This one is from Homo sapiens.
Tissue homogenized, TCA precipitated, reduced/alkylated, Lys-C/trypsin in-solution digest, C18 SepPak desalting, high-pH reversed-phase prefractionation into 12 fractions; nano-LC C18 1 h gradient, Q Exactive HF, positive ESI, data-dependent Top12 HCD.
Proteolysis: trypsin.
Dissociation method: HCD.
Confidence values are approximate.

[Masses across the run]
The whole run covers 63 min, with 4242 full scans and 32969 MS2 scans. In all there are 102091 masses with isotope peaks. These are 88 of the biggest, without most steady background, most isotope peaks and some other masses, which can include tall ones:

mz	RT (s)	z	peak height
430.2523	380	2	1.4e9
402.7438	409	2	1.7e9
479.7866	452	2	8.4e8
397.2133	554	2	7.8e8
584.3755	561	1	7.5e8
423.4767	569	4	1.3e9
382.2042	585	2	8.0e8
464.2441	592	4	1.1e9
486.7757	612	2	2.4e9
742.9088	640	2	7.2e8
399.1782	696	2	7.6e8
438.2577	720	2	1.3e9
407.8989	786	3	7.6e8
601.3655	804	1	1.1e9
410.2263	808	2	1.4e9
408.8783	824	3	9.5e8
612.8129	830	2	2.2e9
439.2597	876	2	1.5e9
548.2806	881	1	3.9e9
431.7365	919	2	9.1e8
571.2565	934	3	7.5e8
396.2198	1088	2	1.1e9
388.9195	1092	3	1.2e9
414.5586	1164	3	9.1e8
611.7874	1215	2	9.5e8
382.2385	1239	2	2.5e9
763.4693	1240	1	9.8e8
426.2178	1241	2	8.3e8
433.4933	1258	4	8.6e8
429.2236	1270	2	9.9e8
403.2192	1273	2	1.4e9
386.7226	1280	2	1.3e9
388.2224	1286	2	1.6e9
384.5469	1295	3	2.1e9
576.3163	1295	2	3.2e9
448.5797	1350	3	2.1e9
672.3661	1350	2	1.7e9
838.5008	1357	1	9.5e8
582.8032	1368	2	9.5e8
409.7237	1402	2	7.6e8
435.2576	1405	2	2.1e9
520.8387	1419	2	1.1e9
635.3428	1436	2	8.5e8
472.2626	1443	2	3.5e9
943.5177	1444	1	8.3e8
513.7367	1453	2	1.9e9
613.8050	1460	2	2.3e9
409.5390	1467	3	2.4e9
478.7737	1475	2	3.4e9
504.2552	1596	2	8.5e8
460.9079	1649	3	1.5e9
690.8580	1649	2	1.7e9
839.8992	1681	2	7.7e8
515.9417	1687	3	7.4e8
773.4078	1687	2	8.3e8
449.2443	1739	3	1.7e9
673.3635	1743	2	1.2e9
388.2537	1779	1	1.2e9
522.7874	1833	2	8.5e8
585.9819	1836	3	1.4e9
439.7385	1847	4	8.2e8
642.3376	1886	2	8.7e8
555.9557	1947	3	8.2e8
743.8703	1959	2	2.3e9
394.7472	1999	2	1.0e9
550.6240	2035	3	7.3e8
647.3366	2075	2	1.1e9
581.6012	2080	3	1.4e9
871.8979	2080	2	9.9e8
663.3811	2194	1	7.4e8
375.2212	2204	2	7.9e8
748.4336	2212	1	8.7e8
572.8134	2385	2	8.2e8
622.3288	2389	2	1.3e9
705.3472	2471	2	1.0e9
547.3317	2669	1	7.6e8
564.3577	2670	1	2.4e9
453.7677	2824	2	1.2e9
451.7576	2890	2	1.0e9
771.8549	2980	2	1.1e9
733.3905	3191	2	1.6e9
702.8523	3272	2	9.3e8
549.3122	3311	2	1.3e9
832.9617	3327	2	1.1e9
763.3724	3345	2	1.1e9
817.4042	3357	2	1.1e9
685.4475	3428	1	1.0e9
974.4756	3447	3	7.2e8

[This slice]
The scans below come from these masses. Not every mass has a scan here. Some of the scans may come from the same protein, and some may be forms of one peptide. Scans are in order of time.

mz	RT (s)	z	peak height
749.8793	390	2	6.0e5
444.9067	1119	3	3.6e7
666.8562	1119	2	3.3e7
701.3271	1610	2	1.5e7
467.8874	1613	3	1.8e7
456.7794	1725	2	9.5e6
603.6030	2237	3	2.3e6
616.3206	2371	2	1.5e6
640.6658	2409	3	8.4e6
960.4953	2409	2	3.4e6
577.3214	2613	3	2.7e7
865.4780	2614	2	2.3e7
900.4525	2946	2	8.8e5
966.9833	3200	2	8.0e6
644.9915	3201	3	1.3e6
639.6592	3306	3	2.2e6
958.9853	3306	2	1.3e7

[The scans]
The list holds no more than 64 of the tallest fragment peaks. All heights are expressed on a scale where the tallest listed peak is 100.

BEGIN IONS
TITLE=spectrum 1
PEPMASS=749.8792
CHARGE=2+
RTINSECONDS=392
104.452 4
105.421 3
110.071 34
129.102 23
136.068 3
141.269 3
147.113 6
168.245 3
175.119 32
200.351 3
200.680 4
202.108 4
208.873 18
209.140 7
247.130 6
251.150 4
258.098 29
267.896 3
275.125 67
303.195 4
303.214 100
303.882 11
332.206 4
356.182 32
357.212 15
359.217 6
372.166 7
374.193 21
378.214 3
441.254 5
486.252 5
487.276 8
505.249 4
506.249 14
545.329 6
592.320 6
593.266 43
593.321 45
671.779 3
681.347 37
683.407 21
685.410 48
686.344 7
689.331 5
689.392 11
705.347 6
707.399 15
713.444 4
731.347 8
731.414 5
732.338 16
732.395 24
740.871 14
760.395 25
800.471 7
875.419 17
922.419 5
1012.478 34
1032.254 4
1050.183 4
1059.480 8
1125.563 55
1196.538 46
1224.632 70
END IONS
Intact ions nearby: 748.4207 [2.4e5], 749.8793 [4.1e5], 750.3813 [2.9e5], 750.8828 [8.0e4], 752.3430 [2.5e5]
Candidates, best first:
- HHVLHDQ[+0.9840]NVDKR: fair
- HHVLHDQN[+0.9840]VDKR: speculative
The peaks do not settle the modification site.
Protein: 2-oxoglutarate dehydrogenase complex component E1 (OGDH, Q02218)
Ions assigned (first sequence): 175.119 -> y1, 303.214 -> y2, 760.395 -> y6, 875.419 -> y7, 1012.478 -> y8, 1125.563 -> y9, 1224.632 -> y10, 681.347 -> y11(2+), 275.125 -> b2, 374.193 -> b3, 487.276 -> b4, 1196.538 -> b10, 356.182 -> b3-18, 247.130 -> a2, 740.871 -> prec-18(2+), 251.150 -> internal LH, 110.071 -> imm. H

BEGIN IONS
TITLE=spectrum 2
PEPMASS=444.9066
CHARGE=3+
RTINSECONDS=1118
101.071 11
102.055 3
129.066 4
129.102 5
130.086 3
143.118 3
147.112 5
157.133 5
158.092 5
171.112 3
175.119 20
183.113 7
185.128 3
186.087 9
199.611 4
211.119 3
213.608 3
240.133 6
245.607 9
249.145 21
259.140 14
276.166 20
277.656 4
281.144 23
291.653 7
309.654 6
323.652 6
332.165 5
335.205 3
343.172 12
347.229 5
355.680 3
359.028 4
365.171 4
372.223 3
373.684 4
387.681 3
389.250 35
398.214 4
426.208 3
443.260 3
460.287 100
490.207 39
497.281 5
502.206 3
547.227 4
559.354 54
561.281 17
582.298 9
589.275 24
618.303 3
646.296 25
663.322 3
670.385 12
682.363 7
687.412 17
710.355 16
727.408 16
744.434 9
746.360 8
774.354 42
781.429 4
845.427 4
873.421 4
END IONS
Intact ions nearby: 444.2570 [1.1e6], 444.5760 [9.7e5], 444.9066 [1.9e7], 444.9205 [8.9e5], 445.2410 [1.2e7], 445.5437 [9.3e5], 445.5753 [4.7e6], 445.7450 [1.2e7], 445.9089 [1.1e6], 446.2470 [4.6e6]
Candidates, best first:
- ARDM[+15.9949]VGQVAITR: firm
Protein: 2-oxoglutarate dehydrogenase complex component E1 (OGDH, Q02218)
Ions assigned: 175.119 -> y1, 276.166 -> y2, 389.250 -> y3, 460.287 -> y4, 559.354 -> y5, 687.412 -> y6, 744.434 -> y7, 343.172 -> b3, 490.207 -> b4, 245.607 -> b4(2+), 589.275 -> b5, 646.296 -> b6, 323.652 -> b6(2+), 774.354 -> b7, 387.681 -> b7(2+), 873.421 -> b8, 158.092 -> y1-17, 259.140 -> y2-17, 372.223 -> y3-17, 443.260 -> y4-17, 670.385 -> y6-17, 335.205 -> y6-18(2+), 727.408 -> y7-17, 211.119 -> b2-17, 426.208 -> b4-64, 582.298 -> b6-64, 710.355 -> b7-64, 561.281 -> a5, 618.303 -> a6, 746.360 -> a7, 845.427 -> a8, 143.118 -> internal VA-28, 157.133 -> internal AI-28, 171.112 -> internal VA, 185.128 -> internal AI, 186.087 -> internal GQ, 101.071 -> imm. Q

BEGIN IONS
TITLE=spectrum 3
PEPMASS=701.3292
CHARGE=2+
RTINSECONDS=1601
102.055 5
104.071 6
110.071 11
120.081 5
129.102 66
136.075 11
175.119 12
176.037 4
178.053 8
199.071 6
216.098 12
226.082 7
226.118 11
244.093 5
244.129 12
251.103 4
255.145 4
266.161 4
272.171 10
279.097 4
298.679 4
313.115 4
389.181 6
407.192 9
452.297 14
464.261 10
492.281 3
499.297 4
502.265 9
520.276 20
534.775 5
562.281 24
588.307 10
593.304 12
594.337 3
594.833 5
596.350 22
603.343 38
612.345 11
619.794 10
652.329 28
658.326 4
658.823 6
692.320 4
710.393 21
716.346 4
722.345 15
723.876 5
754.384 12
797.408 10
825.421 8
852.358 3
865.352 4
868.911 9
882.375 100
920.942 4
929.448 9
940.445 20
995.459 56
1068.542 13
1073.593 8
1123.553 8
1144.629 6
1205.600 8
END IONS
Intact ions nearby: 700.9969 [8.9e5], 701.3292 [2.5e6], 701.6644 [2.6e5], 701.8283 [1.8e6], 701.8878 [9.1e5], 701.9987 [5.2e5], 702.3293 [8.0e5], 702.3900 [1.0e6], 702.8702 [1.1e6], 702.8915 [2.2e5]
Candidates, best first:
- YDKIC[+57.0215]EEAFAR: firm
Protein: 2-oxoglutarate dehydrogenase complex component E1 (OGDH, Q02218)
Ions assigned: 175.119 -> y1, 464.261 -> y4, 593.304 -> y5, 722.345 -> y6, 882.375 -> y7, 995.459 -> y8, 1123.553 -> y9, 562.281 -> y9(2+), 619.794 -> y10(2+), 279.097 -> b2, 407.192 -> b3, 520.276 -> b4, 865.352 -> y7-17, 389.181 -> b3-18, 502.265 -> b4-18, 251.103 -> a2, 492.281 -> a4, 692.320 -> prec-18(2+), 244.129 -> internal DK, 102.055 -> imm. E, 120.081 -> imm. F, 136.075 -> imm. Y

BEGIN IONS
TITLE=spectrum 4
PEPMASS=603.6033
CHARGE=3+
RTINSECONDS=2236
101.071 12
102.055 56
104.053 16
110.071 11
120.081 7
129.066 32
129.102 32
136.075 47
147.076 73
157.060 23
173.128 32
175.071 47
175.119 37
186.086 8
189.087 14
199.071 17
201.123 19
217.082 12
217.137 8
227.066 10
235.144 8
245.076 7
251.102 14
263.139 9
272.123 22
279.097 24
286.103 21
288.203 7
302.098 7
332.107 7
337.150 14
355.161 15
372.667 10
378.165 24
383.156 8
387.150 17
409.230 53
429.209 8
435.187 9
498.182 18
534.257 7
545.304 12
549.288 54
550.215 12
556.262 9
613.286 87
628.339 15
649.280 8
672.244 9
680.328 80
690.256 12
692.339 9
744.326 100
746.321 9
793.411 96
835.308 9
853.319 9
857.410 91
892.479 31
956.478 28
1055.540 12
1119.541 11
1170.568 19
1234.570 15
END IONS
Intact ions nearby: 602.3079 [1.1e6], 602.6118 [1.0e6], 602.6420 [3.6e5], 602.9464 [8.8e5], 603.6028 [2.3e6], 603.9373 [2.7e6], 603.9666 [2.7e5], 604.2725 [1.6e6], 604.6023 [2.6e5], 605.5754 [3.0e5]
Candidates, best first:
- SSEN[+0.9840]GVDYVIMGM[+15.9949]PHR: good
Protein: 2-oxoglutarate dehydrogenase complex component E1 (OGDH, Q02218)
Ions assigned: 175.119 -> y1, 409.230 -> y3, 556.262 -> y4, 613.286 -> y5, 744.326 -> y6, 372.667 -> y6(2+), 857.410 -> y7, 429.209 -> y7(2+), 956.478 -> y8, 1119.541 -> y9, 1234.570 -> y10, 175.071 -> b2, 690.256 -> b7, 853.319 -> b8, 549.288 -> y5-64, 680.328 -> y6-64, 793.411 -> y7-64, 892.479 -> y8-64, 1055.540 -> y9-64, 1170.568 -> y10-64, 157.060 -> b2-18, 286.103 -> b3-18, 672.244 -> b7-18, 835.308 -> b8-18, 147.076 -> a2, 189.087 -> internal SE-28, 199.071 -> internal SE-18, 217.082 -> internal SE, 227.066 -> internal EN[+0.9840]-18, 235.144 -> internal YV-28, 245.076 -> internal EN[+0.9840], 251.102 -> internal DY-28, 263.139 -> internal YV, 272.123 -> internal N[+0.9840]GV, 279.097 -> internal DY, 302.098 -> internal EN[+0.9840]G, 332.107 -> internal SEN[+0.9840], 378.165 -> internal VDY, 387.150 -> internal N[+0.9840]GVD, 435.187 -> internal GVDY, 102.055 -> imm. E, 104.053 -> imm. M, 110.071 -> imm. H, 136.075 -> imm. Y

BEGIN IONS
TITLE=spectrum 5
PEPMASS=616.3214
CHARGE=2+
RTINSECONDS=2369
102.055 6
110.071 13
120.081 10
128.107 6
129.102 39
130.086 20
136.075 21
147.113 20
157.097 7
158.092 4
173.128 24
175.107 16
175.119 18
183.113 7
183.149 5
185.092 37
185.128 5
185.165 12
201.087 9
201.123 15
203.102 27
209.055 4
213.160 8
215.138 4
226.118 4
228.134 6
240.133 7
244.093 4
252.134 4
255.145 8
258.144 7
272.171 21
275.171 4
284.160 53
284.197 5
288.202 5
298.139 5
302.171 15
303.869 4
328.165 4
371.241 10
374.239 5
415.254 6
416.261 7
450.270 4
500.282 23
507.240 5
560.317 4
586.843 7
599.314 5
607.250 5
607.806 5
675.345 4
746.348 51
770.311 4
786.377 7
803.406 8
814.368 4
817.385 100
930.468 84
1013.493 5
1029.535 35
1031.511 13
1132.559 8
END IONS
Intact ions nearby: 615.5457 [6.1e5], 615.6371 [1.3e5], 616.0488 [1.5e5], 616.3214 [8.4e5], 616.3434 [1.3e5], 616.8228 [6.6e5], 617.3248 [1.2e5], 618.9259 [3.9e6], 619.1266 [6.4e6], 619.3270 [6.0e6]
Candidates, best first:
- TTVLAMDQ[+0.9840]VPR: firm
Protein: NAD(P) transhydrogenase, mitochondrial (NNT, Q13423)
Ions assigned: 175.119 -> y1, 272.171 -> y2, 371.241 -> y3, 500.282 -> y4, 746.348 -> y6, 817.385 -> y7, 930.468 -> y8, 1029.535 -> y9, 203.102 -> b2, 302.171 -> b3, 415.254 -> b4, 158.092 -> y1-17, 255.145 -> y2-17, 185.092 -> b2-18, 284.160 -> b3-18, 175.107 -> a2, 607.806 -> prec-17(2+), 173.128 -> internal TV-28, 183.113 -> internal TV-18, 185.128 -> internal LA, 185.165 -> internal VL-28, 201.123 -> internal TV, 213.160 -> internal VL, 284.197 -> internal VLA

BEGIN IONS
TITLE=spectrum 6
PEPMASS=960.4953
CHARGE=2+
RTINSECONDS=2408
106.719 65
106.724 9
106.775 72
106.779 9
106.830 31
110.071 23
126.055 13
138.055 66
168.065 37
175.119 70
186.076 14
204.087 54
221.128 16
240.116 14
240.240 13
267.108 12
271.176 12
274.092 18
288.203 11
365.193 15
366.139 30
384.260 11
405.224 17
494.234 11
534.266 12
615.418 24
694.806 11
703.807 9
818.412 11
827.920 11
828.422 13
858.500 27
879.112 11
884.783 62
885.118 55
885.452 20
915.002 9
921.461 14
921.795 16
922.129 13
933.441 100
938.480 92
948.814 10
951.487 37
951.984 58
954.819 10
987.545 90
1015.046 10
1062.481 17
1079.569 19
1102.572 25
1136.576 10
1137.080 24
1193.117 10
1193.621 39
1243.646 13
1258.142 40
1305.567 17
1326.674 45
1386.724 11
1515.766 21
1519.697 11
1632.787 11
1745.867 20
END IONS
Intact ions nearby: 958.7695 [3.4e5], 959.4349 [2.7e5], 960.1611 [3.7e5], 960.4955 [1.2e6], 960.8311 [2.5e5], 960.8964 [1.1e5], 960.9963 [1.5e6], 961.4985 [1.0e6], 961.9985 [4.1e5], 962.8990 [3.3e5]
Candidates, best first:
- TFREQGVDENETLLLR: firm
Protein: Talin-2 (TLN2, Q9Y4G6)
Ions assigned: 175.119 -> y1, 288.203 -> y2, 615.418 -> y5, 858.500 -> y7, 987.545 -> y8, 1102.572 -> y9, 1386.724 -> y12, 1515.766 -> y13, 405.224 -> b3, 534.266 -> b4, 818.412 -> b7, 933.441 -> b8, 1062.481 -> b9, 1305.567 -> b11, 703.807 -> b12(2+), 1519.697 -> b13, 1632.787 -> b14, 1745.867 -> b15, 271.176 -> y2-17, 384.260 -> y3-17, 827.920 -> y14-17(2+), 694.806 -> b12-18(2+), 221.128 -> a2, 951.487 -> prec-18(2+), 951.984 -> prec-17(2+), 828.422 -> y14-17(2+) iso1

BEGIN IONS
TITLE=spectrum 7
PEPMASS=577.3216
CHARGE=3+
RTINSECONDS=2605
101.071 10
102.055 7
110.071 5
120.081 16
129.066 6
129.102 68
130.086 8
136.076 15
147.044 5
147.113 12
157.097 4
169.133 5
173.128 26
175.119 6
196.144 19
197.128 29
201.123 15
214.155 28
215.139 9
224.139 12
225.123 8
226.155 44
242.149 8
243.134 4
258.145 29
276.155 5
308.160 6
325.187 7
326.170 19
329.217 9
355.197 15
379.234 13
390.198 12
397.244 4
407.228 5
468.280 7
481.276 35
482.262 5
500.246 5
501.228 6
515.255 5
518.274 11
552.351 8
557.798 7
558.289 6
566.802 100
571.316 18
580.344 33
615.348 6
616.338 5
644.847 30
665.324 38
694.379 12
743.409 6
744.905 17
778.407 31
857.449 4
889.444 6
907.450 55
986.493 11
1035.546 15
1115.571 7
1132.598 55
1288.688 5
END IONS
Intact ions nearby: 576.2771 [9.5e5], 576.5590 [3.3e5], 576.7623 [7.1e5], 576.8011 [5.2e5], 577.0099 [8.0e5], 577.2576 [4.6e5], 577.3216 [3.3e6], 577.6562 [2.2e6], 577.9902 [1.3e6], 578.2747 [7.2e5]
Candidates, best first:
- QLTVGVPKEIFQNEK: firm
Protein: NAD(P) transhydrogenase, mitochondrial (NNT, Q13423)
Ions assigned: 147.113 -> y1, 276.155 -> y2, 390.198 -> y3, 665.324 -> y5, 778.407 -> y6, 907.450 -> y7, 1035.546 -> y8, 518.274 -> y8(2+), 1132.598 -> y9, 566.802 -> y9(2+), 616.338 -> y10(2+), 1288.688 -> y11, 644.847 -> y11(2+), 694.379 -> y12(2+), 744.905 -> y13(2+), 242.149 -> b2, 129.102 -> y1-18, 130.086 -> y1-17, 258.145 -> y2-18, 500.246 -> y4-18, 501.228 -> y4-17, 889.444 -> y7-18, 1115.571 -> y9-17, 557.798 -> y9-18(2+), 558.289 -> y9-17(2+), 224.139 -> b2-18, 225.123 -> b2-17, 325.187 -> b3-18, 326.170 -> b3-17, 481.276 -> b5-18, 482.262 -> b5-17, 580.344 -> b6-18, 101.071 -> a1, 214.155 -> a2, 571.316 -> prec-18(3+), 157.097 -> internal VG, 169.133 -> internal VP-28, 173.128 -> internal TV-28, 197.128 -> internal VP, 201.123 -> internal TV, 215.139 -> internal LT, 226.155 -> internal PK, 243.134 -> internal EI, 355.197 -> internal PKE, 468.280 -> internal PKEI, 615.348 -> internal PKEIF, 743.409 -> internal PKEIFQ, 102.055 -> imm. E, 120.081 -> imm. F

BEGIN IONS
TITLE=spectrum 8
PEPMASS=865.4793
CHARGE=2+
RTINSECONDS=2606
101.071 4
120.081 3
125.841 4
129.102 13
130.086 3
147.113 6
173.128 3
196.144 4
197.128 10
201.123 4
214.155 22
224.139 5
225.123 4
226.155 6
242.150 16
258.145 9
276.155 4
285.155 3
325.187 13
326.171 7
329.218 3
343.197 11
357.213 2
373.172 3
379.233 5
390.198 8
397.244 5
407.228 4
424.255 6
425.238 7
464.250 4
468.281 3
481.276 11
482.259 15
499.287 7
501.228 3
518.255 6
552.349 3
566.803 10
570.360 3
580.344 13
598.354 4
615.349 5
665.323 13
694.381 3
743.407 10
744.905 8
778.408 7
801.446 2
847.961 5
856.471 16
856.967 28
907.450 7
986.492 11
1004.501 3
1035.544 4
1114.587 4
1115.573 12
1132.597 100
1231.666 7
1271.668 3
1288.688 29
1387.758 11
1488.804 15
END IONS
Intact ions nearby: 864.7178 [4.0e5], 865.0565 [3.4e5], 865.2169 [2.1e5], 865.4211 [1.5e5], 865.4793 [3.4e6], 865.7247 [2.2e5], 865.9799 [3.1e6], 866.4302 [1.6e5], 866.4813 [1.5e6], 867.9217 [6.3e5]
Same neutral mass as scan 7, in a different charge state and at about the same time. Shared peaks include that scan's y6, y7, y8, y9, y9(2+), y11, y12(2+) and y13(2+).
Candidates, best first:
- QLTVGVPKEIFQNEK: firm
Protein: NAD(P) transhydrogenase, mitochondrial (NNT, Q13423)
Ions assigned: 147.113 -> y1, 276.155 -> y2, 390.198 -> y3, 518.255 -> y4, 665.323 -> y5, 778.408 -> y6, 907.450 -> y7, 1035.544 -> y8, 1132.597 -> y9, 566.803 -> y9(2+), 1231.666 -> y10, 1288.688 -> y11, 1387.758 -> y12, 694.381 -> y12(2+), 1488.804 -> y13, 744.905 -> y13(2+), 801.446 -> y14(2+), 242.150 -> b2, 343.197 -> b3, 499.287 -> b5, 598.354 -> b6, 129.102 -> y1-18, 130.086 -> y1-17, 258.145 -> y2-18, 373.172 -> y3-17, 501.228 -> y4-17, 1114.587 -> y9-18, 1115.573 -> y9-17, 1271.668 -> y11-17, 224.139 -> b2-18, 225.123 -> b2-17, 325.187 -> b3-18, 326.171 -> b3-17, 424.255 -> b4-18, 425.238 -> b4-17, 481.276 -> b5-18, 482.259 -> b5-17, 580.344 -> b6-18, 101.071 -> a1, 214.155 -> a2, 570.360 -> a6, 856.471 -> prec-18(2+), 856.967 -> prec-17(2+), 173.128 -> internal TV-28, 197.128 -> internal VP, 201.123 -> internal TV, 226.155 -> internal PK, 357.213 -> internal TVGV, 468.281 -> internal PKEI, 615.349 -> internal PKEIF, 743.407 -> internal PKEIFQ, 120.081 -> imm. F

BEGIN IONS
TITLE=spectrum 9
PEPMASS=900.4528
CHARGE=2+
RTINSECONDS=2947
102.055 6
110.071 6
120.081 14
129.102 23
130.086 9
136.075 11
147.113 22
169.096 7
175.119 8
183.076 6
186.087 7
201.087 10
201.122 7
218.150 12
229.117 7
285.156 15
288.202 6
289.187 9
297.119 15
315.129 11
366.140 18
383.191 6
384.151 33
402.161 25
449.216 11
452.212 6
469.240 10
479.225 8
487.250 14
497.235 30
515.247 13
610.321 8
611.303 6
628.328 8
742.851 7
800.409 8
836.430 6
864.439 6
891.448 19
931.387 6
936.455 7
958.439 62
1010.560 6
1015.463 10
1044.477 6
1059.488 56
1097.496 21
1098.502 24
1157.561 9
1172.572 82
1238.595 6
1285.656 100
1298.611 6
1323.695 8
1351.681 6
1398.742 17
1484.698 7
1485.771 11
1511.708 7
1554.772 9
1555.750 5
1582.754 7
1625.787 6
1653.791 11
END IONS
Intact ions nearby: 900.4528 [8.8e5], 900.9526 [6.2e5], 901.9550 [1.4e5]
Candidates, best first: no confident match

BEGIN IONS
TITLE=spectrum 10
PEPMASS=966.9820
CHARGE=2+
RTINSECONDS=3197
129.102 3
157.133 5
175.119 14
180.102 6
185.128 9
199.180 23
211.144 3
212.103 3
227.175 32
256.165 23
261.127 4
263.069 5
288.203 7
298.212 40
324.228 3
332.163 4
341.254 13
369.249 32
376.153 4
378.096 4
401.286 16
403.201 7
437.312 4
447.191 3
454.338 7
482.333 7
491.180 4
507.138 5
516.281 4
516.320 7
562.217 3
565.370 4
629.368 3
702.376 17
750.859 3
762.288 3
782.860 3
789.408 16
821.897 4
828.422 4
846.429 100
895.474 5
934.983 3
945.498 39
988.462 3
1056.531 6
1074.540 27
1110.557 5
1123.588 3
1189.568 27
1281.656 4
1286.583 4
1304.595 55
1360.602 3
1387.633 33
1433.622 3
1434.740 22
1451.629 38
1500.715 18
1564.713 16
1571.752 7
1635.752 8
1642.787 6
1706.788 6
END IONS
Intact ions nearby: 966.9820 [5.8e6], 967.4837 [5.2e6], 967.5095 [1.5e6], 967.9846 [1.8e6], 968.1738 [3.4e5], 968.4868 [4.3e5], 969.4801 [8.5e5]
Candidates, best first:
- LLAALM[+15.9949]DDEVGSGEDLLR: firm
Protein: Talin-2 (TLN2, Q9Y4G6)
Ions assigned: 175.119 -> y1, 288.203 -> y2, 401.286 -> y3, 702.376 -> y6, 789.408 -> y7, 846.429 -> y8, 945.498 -> y9, 1074.540 -> y10, 1189.568 -> y11, 1304.595 -> y12, 1451.629 -> y13, 1564.713 -> y14, 782.860 -> y14(2+), 1635.752 -> y15, 1706.788 -> y16, 227.175 -> b2, 298.212 -> b3, 369.249 -> b4, 482.333 -> b5, 629.368 -> b6, 988.462 -> b9, 828.422 -> y8-18, 1056.531 -> y10-18, 1286.583 -> y12-18, 1387.633 -> y13-64, 1433.622 -> y13-18, 1500.715 -> y14-64, 750.859 -> y14-64(2+), 1571.752 -> y15-64, 1642.787 -> y16-64, 565.370 -> b6-64, 199.180 -> a2, 341.254 -> a4, 454.338 -> a5, 934.983 -> prec-64(2+), 157.133 -> internal LA-28, 185.128 -> internal LA, 256.165 -> internal LAA, 261.127 -> internal LM[+15.9949], 263.069 -> internal M[+15.9949]D, 332.163 -> internal ALM[+15.9949], 376.153 -> internal LM[+15.9949]D, 378.096 -> internal M[+15.9949]DD, 403.201 -> internal AALM[+15.9949], 447.191 -> internal ALM[+15.9949]D, 491.180 -> internal LM[+15.9949]DD, 507.138 -> internal M[+15.9949]DDE

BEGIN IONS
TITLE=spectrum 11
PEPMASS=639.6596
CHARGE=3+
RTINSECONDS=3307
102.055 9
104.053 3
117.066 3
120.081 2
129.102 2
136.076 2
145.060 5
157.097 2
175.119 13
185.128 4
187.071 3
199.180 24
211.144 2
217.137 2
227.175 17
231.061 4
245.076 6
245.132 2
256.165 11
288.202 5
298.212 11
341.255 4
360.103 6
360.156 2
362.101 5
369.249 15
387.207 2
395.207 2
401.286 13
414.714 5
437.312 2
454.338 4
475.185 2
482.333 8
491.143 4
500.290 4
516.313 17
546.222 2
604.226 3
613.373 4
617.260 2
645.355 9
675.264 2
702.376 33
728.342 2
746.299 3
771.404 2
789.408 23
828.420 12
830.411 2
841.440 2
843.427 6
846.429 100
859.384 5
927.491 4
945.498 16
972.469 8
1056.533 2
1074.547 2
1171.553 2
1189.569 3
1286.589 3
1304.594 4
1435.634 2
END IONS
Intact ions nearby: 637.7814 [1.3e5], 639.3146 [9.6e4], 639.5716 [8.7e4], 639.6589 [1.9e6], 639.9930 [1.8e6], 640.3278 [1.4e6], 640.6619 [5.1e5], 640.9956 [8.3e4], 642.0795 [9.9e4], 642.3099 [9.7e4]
Compared with scan 10, the neutral mass is about 15.99 Da lighter. Recurring here: scan 10's y3, y6, y7, y8, y9, y10, y11 and y12. Shifted by that mass: that scan's b6 to 613.373, b9 to 972.469, y13 to 1435.634.
Candidates, best first:
- LLAALMDDEVGSGEDLLR: firm
Protein: Talin-2 (TLN2, Q9Y4G6)
Ions assigned: 175.119 -> y1, 288.202 -> y2, 401.286 -> y3, 516.313 -> y4, 645.355 -> y5, 702.376 -> y6, 789.408 -> y7, 395.207 -> y7(2+), 846.429 -> y8, 945.498 -> y9, 1074.547 -> y10, 1189.569 -> y11, 1304.594 -> y12, 1435.634 -> y13, 227.175 -> b2, 298.212 -> b3, 369.249 -> b4, 482.333 -> b5, 613.373 -> b6, 843.427 -> b8, 972.469 -> b9, 771.404 -> y7-18, 828.420 -> y8-18, 414.714 -> y8-18(2+), 927.491 -> y9-18, 1056.533 -> y10-18, 1171.553 -> y11-18, 1286.589 -> y12-18, 199.180 -> a2, 341.255 -> a4, 454.338 -> a5, 117.066 -> internal GS-28, 129.102 -> internal VG-28, 145.060 -> internal GS, 157.097 -> internal VG, 185.128 -> internal LA, 187.071 -> internal GE, 217.137 -> internal LM-28, 231.061 -> internal DD, 245.076 -> internal DE, 245.132 -> internal LM, 256.165 -> internal LAA, 360.103 -> internal DDE, 360.156 -> internal LMD, 362.101 -> internal MDD, 387.207 -> internal AALM, 475.185 -> internal LMDD, 491.143 -> internal MDDE, 102.055 -> imm. E, 104.053 -> imm. M

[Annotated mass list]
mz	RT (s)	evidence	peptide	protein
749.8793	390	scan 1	HHVLHDQ[+0.9840]NVDKR (site uncertain)	OGDH
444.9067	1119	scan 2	ARDM[+15.9949]VGQVAITR	OGDH
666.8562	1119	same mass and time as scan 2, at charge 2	ARDM[+15.9949]VGQVAITR	OGDH
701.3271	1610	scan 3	YDKIC[+57.0215]EEAFAR	OGDH
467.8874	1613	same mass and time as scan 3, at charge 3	YDKIC[+57.0215]EEAFAR	OGDH
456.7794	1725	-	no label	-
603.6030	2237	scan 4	SSEN[+0.9840]GVDYVIMGM[+15.9949]PHR	OGDH
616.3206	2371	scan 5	TTVLAMDQ[+0.9840]VPR	NNT
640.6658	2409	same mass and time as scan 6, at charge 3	TFREQGVDENETLLLR	TLN2
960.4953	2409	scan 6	TFREQGVDENETLLLR	TLN2
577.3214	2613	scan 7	QLTVGVPKEIFQNEK	NNT
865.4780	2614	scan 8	QLTVGVPKEIFQNEK	NNT
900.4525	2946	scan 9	no label	-
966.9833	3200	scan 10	LLAALM[+15.9949]DDEVGSGEDLLR	TLN2
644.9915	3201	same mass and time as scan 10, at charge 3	LLAALM[+15.9949]DDEVGSGEDLLR	TLN2
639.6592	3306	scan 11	LLAALMDDEVGSGEDLLR	TLN2
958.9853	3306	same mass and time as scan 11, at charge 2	LLAALMDDEVGSGEDLLR	TLN2

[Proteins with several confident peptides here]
- Scans 1, 2, 3 and 4: 4 peptides of 2-oxoglutarate dehydrogenase complex component E1 (OGDH, Q02218). These scans cover residues 297-312, 562-572, 687-698 and 918-929 of its 1023 residues.
- Scans 5, 7 and 8: 2 peptides of NAD(P) transhydrogenase, mitochondrial (NNT, Q13423). These scans cover residues 56-70 and 172-182 of its 1086 residues.
- Scans 6, 10 and 11: 2 peptides of Talin-2 (TLN2, Q9Y4G6). These scans cover residues 181-196 and 596-613 of its 2542 residues.